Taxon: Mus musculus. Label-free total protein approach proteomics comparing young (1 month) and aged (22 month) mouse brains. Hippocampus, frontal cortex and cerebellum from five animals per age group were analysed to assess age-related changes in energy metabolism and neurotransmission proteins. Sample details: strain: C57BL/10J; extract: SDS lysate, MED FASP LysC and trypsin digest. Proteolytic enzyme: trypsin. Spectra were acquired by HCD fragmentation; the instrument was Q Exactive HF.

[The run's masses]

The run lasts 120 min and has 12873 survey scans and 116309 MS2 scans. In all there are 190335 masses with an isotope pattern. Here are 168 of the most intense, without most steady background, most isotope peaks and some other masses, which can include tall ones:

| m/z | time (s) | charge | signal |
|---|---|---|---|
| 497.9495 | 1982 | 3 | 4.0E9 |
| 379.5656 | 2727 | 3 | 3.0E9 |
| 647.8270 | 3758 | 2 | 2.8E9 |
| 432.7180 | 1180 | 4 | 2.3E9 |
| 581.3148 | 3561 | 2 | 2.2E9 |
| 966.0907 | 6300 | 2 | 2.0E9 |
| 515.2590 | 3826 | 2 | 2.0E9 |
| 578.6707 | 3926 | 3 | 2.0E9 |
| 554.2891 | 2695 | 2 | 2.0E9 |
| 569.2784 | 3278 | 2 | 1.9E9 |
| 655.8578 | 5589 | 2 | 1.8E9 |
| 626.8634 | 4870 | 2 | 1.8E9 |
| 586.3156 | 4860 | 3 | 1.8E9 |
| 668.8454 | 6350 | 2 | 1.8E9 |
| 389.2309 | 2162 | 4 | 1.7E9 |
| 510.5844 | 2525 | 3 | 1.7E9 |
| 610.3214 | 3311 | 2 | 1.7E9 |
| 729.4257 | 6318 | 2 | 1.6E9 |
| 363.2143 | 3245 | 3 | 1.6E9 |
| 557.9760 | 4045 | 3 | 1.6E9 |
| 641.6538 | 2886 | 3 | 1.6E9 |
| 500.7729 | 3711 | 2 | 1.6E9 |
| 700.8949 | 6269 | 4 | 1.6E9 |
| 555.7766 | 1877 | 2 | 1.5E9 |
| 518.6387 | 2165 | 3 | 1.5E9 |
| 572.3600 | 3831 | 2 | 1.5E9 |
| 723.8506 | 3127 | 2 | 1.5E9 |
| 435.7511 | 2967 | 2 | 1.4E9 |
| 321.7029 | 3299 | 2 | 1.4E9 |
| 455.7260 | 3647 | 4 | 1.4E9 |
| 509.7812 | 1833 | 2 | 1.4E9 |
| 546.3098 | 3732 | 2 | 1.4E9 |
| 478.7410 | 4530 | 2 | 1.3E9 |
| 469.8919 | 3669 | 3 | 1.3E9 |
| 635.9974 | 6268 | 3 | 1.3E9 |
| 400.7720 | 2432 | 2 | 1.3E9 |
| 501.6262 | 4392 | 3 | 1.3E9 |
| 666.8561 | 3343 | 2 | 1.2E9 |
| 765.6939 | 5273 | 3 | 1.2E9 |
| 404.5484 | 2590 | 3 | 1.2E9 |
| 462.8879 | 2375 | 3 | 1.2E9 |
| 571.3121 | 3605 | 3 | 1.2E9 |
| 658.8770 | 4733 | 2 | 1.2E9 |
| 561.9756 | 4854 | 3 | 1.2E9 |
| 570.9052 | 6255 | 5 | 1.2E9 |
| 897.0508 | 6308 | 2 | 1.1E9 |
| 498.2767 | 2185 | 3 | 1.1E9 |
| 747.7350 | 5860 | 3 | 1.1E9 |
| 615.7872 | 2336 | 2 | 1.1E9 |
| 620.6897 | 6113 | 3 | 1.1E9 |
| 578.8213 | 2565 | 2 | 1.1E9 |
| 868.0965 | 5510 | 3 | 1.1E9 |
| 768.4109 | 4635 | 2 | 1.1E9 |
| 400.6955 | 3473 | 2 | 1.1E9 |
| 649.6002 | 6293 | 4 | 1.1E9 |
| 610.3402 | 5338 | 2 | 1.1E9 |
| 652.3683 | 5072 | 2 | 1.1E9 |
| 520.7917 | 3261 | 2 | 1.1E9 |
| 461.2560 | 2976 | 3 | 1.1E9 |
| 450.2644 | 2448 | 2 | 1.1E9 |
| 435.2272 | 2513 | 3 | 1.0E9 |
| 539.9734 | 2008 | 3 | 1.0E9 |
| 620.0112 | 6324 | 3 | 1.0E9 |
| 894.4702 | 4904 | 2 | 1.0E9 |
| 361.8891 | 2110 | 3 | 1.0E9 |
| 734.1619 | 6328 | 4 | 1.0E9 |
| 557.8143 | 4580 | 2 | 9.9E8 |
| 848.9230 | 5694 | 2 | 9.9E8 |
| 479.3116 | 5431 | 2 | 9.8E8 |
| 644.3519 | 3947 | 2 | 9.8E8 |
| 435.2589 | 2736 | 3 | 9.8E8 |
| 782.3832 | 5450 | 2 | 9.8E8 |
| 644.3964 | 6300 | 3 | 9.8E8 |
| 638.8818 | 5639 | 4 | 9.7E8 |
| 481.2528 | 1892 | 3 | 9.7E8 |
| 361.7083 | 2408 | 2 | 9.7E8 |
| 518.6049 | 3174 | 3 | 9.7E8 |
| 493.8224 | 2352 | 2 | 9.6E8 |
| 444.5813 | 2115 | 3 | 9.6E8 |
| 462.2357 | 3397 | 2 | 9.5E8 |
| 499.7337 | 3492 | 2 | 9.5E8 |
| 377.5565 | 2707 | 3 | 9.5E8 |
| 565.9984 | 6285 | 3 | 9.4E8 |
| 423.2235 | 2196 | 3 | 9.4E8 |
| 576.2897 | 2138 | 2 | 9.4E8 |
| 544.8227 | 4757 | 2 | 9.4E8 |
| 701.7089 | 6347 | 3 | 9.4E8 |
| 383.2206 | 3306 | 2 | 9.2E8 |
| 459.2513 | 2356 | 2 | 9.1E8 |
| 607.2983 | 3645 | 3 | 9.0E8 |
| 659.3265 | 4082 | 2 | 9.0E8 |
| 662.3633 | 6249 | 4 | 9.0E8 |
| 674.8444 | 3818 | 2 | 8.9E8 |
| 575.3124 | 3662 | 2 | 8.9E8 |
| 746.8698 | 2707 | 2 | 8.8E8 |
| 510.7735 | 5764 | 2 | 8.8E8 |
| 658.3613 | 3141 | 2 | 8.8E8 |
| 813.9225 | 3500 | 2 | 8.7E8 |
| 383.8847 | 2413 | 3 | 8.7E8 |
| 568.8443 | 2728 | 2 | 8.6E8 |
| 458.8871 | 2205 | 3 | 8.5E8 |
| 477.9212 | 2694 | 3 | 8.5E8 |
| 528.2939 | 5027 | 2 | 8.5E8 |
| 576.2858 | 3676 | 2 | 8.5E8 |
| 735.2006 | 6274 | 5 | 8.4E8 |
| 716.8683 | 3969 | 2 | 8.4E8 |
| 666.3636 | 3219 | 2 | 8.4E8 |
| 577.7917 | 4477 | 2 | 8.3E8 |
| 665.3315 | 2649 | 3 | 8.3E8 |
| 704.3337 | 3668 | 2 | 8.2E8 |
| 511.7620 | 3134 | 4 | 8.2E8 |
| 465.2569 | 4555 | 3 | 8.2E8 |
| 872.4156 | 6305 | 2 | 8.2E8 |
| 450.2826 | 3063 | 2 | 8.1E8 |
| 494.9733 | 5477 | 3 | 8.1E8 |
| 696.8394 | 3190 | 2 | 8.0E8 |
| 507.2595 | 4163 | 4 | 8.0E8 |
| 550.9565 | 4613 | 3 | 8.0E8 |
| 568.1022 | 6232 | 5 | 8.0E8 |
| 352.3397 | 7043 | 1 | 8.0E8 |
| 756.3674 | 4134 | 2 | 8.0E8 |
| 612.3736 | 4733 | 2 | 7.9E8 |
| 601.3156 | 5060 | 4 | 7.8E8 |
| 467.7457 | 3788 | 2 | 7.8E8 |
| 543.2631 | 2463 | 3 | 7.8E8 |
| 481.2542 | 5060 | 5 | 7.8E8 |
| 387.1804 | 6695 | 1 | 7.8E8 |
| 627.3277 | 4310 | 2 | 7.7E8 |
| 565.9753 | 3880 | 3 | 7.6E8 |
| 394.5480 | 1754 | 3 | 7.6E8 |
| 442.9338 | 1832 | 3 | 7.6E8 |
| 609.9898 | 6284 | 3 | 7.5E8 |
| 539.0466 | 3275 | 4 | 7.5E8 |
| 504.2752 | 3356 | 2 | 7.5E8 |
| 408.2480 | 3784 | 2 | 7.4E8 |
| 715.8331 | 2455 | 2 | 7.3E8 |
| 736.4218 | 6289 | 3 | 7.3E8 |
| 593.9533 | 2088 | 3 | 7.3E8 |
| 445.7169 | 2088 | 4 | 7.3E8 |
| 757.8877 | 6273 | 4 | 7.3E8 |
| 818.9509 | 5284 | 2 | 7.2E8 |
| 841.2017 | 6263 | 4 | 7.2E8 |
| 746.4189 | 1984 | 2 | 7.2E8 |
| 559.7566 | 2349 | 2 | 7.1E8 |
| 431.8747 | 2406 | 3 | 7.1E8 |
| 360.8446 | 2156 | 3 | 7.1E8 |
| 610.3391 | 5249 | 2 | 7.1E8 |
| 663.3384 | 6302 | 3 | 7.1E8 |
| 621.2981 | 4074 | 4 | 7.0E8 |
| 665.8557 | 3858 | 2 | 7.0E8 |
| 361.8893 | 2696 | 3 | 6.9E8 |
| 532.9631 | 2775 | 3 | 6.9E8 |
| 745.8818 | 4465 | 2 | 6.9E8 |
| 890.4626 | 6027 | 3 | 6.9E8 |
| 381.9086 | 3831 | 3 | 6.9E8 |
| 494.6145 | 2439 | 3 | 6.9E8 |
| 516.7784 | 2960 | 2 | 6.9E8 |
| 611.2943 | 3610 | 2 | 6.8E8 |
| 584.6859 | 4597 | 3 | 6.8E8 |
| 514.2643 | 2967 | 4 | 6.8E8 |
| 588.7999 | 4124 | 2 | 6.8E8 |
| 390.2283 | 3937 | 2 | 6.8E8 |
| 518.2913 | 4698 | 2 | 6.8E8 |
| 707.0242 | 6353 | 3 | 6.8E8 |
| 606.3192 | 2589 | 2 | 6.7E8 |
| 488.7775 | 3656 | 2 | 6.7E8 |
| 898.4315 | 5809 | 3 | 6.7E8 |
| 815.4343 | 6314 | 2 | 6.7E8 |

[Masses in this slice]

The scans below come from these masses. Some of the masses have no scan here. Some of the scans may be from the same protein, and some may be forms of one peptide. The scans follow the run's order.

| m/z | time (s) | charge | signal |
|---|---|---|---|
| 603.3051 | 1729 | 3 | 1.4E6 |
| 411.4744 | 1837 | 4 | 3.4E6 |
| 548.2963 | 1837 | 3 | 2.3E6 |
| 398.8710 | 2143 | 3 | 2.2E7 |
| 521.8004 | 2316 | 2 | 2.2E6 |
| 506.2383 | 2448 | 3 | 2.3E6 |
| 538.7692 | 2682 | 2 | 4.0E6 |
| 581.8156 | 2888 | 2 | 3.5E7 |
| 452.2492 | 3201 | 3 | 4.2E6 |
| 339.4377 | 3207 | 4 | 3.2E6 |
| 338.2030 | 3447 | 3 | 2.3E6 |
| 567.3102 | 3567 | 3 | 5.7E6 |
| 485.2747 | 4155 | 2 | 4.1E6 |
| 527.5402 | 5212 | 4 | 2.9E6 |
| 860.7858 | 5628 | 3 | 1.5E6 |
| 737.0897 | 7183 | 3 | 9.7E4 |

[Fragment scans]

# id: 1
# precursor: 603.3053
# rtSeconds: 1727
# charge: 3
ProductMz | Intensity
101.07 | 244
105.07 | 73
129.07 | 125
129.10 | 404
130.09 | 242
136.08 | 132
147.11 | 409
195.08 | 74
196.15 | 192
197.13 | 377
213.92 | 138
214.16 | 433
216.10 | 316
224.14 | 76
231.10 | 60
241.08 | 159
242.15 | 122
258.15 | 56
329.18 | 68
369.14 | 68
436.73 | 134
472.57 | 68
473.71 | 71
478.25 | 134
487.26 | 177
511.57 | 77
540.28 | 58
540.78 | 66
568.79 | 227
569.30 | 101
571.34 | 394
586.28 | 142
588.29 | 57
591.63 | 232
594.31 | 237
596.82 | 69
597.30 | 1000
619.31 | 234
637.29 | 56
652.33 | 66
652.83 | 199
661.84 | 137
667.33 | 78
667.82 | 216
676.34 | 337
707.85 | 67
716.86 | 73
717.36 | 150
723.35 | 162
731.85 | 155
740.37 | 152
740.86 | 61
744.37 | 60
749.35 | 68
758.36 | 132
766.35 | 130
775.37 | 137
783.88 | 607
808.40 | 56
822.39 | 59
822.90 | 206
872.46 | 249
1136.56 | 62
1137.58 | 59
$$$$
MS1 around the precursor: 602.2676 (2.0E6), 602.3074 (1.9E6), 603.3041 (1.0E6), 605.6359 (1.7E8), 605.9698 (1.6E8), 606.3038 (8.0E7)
Fragment ions:
147.11,y1 +K
872.46,y8
436.73,y8(2+)
487.26,y9(2+) +T
568.79,y10(2+) +Y
676.34,y12(2+) +NT
740.37,y13(2+) +Q
783.88,y14(2+) +S
242.15,b2 +QL
329.18,b3 +S
129.10,y1-18
130.09,y1-17
258.15,y2-17
478.25,y9-18(2+)
667.33,y12-18(2+)
667.82,y12-17(2+)
731.85,y13-17(2+)
775.37,y14-17(2+)
224.14,b2-18
822.39,b15-18(2+)
101.07,a1
214.16,a2
597.30,precursor-18(3+)
129.07,int. AG
216.10,int. SQ
136.08,immonium Y
Top candidate: QLSQNTYTPREAGSQK (prob. 0.98)

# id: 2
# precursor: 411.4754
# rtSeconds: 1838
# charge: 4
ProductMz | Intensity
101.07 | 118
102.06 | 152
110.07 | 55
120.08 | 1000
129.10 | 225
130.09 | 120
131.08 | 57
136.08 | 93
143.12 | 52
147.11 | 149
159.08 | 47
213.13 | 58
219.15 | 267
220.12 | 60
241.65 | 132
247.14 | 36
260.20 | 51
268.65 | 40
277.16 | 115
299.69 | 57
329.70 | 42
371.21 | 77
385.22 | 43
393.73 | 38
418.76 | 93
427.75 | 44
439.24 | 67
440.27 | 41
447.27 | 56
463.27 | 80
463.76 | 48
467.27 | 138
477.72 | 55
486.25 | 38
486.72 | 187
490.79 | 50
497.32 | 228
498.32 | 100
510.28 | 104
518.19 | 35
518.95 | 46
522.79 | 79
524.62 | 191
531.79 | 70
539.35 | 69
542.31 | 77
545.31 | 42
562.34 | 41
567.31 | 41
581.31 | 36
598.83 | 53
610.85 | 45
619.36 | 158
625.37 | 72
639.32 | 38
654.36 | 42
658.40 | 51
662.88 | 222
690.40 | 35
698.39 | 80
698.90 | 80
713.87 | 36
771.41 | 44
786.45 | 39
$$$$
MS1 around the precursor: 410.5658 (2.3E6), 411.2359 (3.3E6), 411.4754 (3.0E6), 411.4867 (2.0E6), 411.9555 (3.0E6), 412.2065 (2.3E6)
Fragment ions:
147.11,y1 +K
131.08,y3(2+) +GG
545.31,y5 +RQ
658.40,y6 +L
329.70,y6(2+)
786.45,y7 +Q
393.73,y7(2+)
467.27,y8(2+) +F
531.79,y9(2+) +E
567.31,y10(2+) +A
524.62,y14(3+)
439.24,b4
220.12,b4(2+)
510.28,b5 +A
581.31,b6 +A
129.10,y1-18
130.09,y1-17
371.21,y4-18
385.22,y7-17(2+)
522.79,y9-18(2+)
639.32,int. PRNAAE
101.07,immonium Q
102.06,immonium E
120.08,immonium F
Top candidate: APRNAAEFQLRQGGK (prob. 0.99)

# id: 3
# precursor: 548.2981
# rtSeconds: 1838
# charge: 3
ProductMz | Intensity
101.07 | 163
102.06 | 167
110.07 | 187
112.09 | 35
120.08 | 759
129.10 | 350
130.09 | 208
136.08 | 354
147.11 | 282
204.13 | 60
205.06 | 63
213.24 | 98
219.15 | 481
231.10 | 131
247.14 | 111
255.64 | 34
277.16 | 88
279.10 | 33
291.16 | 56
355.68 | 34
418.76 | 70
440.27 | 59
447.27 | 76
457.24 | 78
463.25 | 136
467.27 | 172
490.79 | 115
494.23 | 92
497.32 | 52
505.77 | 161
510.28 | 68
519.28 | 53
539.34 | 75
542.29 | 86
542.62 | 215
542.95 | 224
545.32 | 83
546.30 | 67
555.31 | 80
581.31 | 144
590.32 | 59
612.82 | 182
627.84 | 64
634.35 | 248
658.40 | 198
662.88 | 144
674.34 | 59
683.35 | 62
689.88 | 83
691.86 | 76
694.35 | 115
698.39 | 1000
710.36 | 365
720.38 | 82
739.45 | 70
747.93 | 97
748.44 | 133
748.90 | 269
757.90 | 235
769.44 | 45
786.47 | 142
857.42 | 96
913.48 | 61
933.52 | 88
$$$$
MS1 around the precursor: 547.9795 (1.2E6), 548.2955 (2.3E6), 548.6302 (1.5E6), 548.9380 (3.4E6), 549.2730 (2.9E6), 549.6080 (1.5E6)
Same neutral mass as scan 2, at another charge and at about the same time. Shared peaks include that scan's b5, b6, y1, y5, y6 and y8(2+).
Fragment ions:
147.11,y1 +K
204.13,y2 +G
545.32,y5 +RQG
658.40,y6 +L
933.52,y8 +FQ
467.27,y8(2+)
510.28,b5
255.64,b5(2+)
581.31,b6 +A
291.16,b6(2+)
710.36,b7 +E
355.68,b7(2+)
857.42,b8 +F
627.84,b11(2+) +QLR
720.38,b13(2+) +QG
748.90,b14(2+) +G
129.10,y1-18
130.09,y1-17
683.35,b12-17(2+)
542.29,precursor-18(3+)
542.62,precursor-17(3+)
101.07,immonium Q
102.06,immonium E
112.09,immonium R-17
120.08,immonium F
Top candidate: APRNAAEFQLRQGGK (prob. 0.99)

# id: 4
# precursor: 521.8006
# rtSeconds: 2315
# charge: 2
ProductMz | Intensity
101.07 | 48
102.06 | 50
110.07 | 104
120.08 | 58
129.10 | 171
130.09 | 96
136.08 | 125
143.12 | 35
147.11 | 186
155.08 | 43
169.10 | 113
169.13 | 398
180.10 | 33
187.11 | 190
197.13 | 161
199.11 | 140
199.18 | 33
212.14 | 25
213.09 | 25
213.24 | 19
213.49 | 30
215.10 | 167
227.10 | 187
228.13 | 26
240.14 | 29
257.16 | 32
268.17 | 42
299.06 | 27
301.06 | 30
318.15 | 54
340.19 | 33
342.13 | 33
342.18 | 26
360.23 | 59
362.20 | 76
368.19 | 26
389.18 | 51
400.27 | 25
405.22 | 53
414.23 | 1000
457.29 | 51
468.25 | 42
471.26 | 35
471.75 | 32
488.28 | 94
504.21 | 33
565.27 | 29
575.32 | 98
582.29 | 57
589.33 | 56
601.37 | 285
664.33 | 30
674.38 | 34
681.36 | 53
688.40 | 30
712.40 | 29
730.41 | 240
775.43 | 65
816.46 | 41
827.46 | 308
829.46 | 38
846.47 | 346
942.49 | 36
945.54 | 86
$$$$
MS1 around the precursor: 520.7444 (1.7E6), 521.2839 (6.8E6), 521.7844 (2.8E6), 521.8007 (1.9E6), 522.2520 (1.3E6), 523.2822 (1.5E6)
Fragment ions:
147.11,y1 +K
362.20,y3 +SQ
589.33,y5 +NI
688.40,y6 +V
775.43,y7 +S
846.47,y8 +A
945.54,y9 +V
197.13,b2 +PV
268.17,b3 +A
129.10,y1-18
130.09,y1-17
257.16,y2-18
169.13,a2
414.23,int. SVNI
101.07,immonium Q
Top candidate: PVASVNISQK (prob. 0.99)

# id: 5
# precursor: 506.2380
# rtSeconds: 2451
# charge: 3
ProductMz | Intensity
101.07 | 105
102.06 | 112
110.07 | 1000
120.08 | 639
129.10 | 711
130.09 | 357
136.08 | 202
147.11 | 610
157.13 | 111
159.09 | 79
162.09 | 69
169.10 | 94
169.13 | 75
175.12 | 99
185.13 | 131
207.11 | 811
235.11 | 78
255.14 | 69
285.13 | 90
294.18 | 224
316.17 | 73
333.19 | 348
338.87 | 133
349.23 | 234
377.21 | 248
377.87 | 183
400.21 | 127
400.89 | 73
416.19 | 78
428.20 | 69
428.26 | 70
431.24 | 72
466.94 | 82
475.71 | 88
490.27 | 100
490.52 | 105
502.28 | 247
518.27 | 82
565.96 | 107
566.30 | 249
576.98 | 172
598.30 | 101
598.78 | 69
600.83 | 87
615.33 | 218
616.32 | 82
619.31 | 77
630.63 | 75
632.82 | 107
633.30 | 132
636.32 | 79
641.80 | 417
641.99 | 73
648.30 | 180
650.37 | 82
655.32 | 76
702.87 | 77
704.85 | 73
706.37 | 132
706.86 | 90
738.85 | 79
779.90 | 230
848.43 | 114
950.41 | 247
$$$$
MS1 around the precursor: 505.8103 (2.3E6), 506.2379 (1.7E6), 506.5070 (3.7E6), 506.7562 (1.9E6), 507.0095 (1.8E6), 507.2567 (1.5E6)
Fragment ions: no ion series assigned
Top candidate: unassigned

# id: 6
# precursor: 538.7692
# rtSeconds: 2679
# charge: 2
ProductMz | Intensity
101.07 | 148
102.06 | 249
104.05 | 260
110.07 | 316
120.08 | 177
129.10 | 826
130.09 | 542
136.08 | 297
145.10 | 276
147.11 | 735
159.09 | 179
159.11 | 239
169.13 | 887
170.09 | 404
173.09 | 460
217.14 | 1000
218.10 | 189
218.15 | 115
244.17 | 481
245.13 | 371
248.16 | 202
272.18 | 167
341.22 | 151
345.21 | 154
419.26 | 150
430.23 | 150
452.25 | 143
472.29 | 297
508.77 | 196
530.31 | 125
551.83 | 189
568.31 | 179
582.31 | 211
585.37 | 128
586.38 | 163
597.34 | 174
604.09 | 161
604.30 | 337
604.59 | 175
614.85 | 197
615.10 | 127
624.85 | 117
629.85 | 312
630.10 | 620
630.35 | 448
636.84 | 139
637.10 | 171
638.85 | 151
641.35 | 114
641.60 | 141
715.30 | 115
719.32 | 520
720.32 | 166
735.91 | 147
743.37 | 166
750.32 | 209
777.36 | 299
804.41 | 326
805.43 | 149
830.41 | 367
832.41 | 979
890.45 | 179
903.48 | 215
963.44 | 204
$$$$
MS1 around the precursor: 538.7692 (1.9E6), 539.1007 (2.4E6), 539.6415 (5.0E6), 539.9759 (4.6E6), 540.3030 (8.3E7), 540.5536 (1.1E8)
Fragment ions:
147.11,y1 +K
244.17,y2 +P
604.30,y6
719.32,y7 +D
832.41,y8 +L
963.44,y9 +M
245.13,b2 +LM
129.10,y1-18
130.09,y1-17
217.14,a2
102.06,immonium E
104.05,immonium M
Top candidate: LMLDSGSEPK (prob. 0.99)

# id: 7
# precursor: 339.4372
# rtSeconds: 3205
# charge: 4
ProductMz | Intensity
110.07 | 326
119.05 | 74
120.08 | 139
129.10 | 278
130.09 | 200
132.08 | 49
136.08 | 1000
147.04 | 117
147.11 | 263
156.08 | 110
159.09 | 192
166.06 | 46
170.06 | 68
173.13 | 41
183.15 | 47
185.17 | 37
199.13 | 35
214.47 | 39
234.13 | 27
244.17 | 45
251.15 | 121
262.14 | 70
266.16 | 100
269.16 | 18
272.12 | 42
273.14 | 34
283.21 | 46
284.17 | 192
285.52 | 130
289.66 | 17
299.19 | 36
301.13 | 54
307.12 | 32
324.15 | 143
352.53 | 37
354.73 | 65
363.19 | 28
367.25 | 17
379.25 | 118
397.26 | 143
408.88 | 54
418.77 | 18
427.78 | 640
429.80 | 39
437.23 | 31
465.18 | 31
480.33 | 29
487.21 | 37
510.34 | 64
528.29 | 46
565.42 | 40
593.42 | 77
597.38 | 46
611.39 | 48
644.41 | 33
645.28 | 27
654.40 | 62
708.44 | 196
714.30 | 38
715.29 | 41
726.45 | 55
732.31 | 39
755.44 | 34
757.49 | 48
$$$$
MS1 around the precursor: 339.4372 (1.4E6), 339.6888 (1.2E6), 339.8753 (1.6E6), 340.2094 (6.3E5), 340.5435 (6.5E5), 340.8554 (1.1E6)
Fragment ions:
147.11,y1 +K
284.17,y2 +H
397.26,y3 +L
199.13,y3(2+)
510.34,y4 +L
597.38,y5 +S
299.19,y5(2+)
654.40,y6 +G
755.44,y7 +T
528.29,y9(2+) +HY
352.53,y9(3+)
437.23,b3 +IWH
129.10,y1-18
130.09,y1-17
266.16,y2-18
251.15,int. LH
273.14,int. HY-28
301.13,int. HY
324.15,int. WH
487.21,int. WHY
110.07,immonium H
136.08,immonium Y
159.09,immonium W
Top candidate: IWHYTGSLLHK (prob. 0.99)

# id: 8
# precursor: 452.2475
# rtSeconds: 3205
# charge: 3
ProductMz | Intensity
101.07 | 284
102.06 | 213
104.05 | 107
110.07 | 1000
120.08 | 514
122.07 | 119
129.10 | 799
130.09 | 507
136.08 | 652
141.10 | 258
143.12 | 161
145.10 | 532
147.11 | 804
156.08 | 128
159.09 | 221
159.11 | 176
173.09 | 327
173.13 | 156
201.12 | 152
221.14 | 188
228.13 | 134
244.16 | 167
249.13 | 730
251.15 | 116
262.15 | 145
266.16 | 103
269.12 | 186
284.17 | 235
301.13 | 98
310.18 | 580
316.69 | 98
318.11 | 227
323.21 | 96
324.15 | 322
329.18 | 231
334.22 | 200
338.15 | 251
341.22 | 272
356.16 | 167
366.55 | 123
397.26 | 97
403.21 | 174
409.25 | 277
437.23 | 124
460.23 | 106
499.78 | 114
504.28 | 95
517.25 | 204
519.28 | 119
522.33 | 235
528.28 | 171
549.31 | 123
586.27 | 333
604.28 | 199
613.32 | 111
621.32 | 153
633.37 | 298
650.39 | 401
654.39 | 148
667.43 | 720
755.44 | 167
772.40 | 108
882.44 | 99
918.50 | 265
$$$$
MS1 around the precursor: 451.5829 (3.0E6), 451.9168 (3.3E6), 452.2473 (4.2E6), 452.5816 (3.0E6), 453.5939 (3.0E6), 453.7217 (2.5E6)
The same neutral mass as scan 7, in a different charge state and at about the same time. The peaks in common include that scan's b3, y1, y2, y3, y6, y7 and y9(2+).
Fragment ions:
147.11,y1 +K
284.17,y2 +H
397.26,y3 +L
654.39,y6 +GSL
755.44,y7 +T
918.50,y8 +Y
528.28,y9(2+) +H
621.32,y10(2+) +W
437.23,b3 +IWH
129.10,y1-18
130.09,y1-17
266.16,y2-18
519.28,y9-18(2+)
110.07,immonium H
136.08,immonium Y
159.09,immonium W
Top candidate: IWHYTGSLLHK (prob. 0.99)

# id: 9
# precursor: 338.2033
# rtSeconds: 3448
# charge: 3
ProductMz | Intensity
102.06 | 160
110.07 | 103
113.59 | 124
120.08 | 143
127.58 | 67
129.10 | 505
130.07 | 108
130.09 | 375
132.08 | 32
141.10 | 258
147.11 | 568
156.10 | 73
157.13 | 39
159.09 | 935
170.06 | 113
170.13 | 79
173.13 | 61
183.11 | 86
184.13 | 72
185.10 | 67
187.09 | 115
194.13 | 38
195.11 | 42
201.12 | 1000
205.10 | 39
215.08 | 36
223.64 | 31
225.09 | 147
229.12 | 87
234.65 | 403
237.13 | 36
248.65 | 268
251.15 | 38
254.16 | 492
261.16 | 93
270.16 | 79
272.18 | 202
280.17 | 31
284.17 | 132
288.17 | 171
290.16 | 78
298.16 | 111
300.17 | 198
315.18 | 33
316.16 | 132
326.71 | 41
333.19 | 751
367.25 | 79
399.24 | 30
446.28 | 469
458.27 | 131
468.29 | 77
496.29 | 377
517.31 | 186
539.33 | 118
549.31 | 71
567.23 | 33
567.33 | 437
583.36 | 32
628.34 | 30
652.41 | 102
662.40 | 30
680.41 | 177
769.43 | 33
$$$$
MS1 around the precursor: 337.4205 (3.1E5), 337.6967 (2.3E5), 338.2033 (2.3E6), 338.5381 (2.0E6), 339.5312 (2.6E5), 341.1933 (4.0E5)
Fragment ions:
147.11,y1 +K
333.19,y2 +W
446.28,y3 +L
223.64,y3(2+)
517.31,y4 +A
458.27,y7(2+) +RLE
254.16,b2 +PR
127.58,b2(2+)
367.25,b3 +L
184.13,b3(2+)
496.29,b4 +E
248.65,b4(2+)
567.33,b5 +A
284.17,b5(2+)
680.41,b6 +L
129.10,y1-18
130.09,y1-17
315.18,y2-18
316.16,y2-17
628.34,y5-18
237.13,b2-17
549.31,b5-18
662.40,b6-18
468.29,a4
539.33,a5
652.41,a6
272.18,int. LW-28
300.17,int. LW
399.24,int. RLE
102.06,immonium E
159.09,immonium W
Top candidate: PRLEALWK (prob. 0.99)

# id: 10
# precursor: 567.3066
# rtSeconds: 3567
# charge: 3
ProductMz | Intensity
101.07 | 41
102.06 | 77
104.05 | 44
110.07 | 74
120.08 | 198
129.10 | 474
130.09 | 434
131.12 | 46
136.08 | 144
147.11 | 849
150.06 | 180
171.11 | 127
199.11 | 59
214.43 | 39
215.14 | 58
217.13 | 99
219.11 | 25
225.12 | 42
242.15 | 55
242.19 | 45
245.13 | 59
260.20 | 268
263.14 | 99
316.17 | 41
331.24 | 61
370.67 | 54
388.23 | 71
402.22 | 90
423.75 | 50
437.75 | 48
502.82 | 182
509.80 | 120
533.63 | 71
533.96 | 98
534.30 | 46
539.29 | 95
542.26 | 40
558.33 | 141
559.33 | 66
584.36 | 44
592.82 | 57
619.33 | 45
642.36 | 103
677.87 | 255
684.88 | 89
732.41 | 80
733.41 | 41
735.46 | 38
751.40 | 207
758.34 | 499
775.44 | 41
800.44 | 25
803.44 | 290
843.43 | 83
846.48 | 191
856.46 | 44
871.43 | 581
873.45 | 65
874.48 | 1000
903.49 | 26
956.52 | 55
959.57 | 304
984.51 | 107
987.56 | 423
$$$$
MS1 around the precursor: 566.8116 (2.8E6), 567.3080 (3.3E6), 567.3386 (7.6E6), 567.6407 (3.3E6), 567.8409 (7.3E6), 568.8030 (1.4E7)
Fragment ions:
147.11,y1 +K
260.20,y2 +L
592.82,y11(2+)
642.36,y12(2+) +V
677.87,y13(2+) +A
751.40,y14(2+) +F
533.63,y15(3+) +P
199.11,b2 +TP
129.10,y1-18
130.09,y1-17
242.19,y2-18
171.11,a2
242.15,int. AVA
316.17,int. PFA
120.08,immonium F
136.08,immonium Y
533.96,y15(3+) isotope
Top candidate: TPFAVASTRSTSAYLK (prob. 0.90)
Likely interfering peptide: ELRGYLAAIK [z=2] - y3 331.24, b7 803.44, b8 874.48, b9 987.56

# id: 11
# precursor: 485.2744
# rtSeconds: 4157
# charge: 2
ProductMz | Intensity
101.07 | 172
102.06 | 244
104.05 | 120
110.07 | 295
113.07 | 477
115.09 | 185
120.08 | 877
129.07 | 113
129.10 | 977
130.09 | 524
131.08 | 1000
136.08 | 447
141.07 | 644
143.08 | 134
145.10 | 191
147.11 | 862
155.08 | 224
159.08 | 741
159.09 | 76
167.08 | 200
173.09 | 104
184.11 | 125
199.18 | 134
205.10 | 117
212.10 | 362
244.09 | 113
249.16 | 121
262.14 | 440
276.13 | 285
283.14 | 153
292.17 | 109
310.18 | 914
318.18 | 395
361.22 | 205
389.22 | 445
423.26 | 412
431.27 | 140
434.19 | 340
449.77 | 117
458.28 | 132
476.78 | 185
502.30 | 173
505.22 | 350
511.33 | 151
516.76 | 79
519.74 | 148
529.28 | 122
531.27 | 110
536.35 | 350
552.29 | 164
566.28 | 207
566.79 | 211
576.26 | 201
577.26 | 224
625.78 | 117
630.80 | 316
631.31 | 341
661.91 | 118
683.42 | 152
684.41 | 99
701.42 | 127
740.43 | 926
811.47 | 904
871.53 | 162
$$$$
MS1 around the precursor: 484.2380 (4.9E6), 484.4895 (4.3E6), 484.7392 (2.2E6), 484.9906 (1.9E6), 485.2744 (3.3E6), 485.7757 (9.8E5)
Fragment ions:
147.11,y1 +K
310.18,y2 +Y
423.26,y3 +I
536.35,y4 +L
683.42,y5 +F
740.43,y6 +G
811.47,y7 +A
159.08,b2 +GT
129.10,y1-18
130.09,y1-17
292.17,y2-18
141.07,b2-18
212.10,b3-18
529.28,b6-18
131.08,a2
101.07,int. AG-28
129.07,int. AG
145.10,int. TA-28
155.08,int. TA-18
173.09,int. TA
205.10,int. GF
276.13,int. AGF
318.18,int. GFL
389.22,int. AGFL
431.27,int. GFLI
120.08,immonium F
136.08,immonium Y
Top candidate: GTAGFLIYK (prob. 0.99)

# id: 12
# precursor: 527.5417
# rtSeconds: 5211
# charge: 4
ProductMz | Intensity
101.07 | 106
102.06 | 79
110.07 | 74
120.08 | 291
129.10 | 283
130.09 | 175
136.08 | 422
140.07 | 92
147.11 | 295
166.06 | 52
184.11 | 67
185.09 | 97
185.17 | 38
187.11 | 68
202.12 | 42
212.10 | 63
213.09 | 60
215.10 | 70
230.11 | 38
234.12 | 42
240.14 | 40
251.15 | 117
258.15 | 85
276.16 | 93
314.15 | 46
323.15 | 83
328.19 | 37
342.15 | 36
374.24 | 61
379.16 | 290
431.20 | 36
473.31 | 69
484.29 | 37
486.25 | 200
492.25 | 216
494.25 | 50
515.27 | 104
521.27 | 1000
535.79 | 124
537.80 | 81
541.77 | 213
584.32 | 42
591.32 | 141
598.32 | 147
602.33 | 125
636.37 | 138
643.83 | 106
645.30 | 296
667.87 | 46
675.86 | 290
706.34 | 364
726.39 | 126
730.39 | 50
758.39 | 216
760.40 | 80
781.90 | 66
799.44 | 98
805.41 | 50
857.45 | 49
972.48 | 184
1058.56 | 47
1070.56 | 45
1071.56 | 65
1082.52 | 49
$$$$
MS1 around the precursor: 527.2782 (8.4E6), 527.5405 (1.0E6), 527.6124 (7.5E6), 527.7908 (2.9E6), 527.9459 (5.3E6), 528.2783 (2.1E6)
Fragment ions:
147.11,y1 +K
374.24,y3 +NL
473.31,y4 +V
636.37,y5 +Y
799.44,y6 +Y
251.15,b2 +IH
541.77,b10(2+)
598.32,b11(2+) +I
129.10,y1-18
130.09,y1-17
110.07,immonium H
120.08,immonium F
136.08,immonium Y
Top candidate: IHGFSPTRDAILYYVNLK (prob. 0.90)

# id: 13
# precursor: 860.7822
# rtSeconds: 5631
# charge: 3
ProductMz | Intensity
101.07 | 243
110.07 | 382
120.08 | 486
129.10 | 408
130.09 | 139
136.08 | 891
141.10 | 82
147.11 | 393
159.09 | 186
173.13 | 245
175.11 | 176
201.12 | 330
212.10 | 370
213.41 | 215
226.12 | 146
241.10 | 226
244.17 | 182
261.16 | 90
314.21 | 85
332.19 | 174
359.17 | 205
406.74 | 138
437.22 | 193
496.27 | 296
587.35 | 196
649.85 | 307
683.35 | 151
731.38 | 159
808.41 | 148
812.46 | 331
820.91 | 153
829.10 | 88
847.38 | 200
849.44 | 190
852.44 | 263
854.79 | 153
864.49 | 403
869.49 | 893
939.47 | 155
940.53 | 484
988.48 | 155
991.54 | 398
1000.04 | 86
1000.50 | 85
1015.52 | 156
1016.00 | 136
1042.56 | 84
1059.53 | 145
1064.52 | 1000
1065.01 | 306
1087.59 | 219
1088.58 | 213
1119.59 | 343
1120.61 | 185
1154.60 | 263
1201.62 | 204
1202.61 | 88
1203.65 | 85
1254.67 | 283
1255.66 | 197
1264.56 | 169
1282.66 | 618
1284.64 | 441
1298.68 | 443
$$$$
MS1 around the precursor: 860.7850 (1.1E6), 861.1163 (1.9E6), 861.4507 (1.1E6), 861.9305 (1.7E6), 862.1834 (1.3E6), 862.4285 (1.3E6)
Fragment ions:
147.11,y1 +K
261.16,y2 +N
332.19,y3 +A
587.35,y6 +AAL
812.46,y8 +PQ
406.74,y8(2+)
869.49,y9 +G
940.53,y10 +A
1087.59,y11 +F
1201.62,y12 +N
1298.68,y13 +P
649.85,y13(2+)
731.38,y14(2+) +Y
226.12,b3 +GAP
991.54,b9
496.27,b9(2+)
1119.59,b10 +Q
1282.66,b11 +Y
820.91,b14(2+) +PNF
129.10,y1-18
130.09,y1-17
988.48,b18-18(2+)
1059.53,b20-18(2+)
101.07,a2
854.79,precursor-18(3+)
212.10,int. PN
359.17,int. PNF
120.08,immonium F
136.08,immonium Y
Top candidate: GAPSFVRLYQYPNFAGPQAALANK (prob. 0.99)

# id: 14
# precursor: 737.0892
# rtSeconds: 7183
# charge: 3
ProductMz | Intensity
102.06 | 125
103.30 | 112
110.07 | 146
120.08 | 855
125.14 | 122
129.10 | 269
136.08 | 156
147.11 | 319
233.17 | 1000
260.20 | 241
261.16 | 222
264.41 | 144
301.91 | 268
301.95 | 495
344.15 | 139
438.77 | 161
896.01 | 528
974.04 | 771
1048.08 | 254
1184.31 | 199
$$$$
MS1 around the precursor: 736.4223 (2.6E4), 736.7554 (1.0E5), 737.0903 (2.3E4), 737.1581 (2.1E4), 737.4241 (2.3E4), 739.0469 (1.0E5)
Fragment ions: no ion series assigned
Top candidate: not identified

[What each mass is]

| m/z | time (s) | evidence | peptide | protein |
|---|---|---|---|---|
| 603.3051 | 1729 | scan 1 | QLSQNTYTPREAGSQK | Tfrc |
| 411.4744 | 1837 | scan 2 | APRNAAEFQLRQGGK | A1bg |
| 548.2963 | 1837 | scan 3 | APRNAAEFQLRQGGK | A1bg |
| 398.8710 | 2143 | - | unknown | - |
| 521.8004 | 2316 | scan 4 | PVASVNISQK | Ptpn23 |
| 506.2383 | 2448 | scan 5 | unknown | - |
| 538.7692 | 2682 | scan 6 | LMLDSGSEPK | A1bg |
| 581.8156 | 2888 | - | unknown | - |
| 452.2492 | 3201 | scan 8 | IWHYTGSLLHK | Eif2a |
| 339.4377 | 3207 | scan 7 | IWHYTGSLLHK | Eif2a |
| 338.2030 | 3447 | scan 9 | PRLEALWK | A1bg |
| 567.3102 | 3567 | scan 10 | TPFAVASTRSTSAYLK | A1bg |
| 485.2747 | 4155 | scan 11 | GTAGFLIYK | A1bg |
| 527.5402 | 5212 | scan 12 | IHGFSPTRDAILYYVNLK | A1bg |
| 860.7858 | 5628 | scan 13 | GAPSFVRLYQYPNFAGPQAALANK | Eif2a |
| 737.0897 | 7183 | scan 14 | unknown | - |

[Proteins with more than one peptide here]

- Scans 2, 3, 6, 9, 10, 11 and 12: 6 peptides of Alpha-1B-glycoprotein (A1bg, Q19LI2). These scans cover residues 21-30, 181-189, 247-261, 265-282, 421-428 and 459-474 of its 512 residues.
- Scans 7, 8 and 13: 2 peptides of Eukaryotic translation initiation factor 2A (Eif2a, Q8BJW6). These scans cover residues 193-216 and 389-399 of its 581 residues.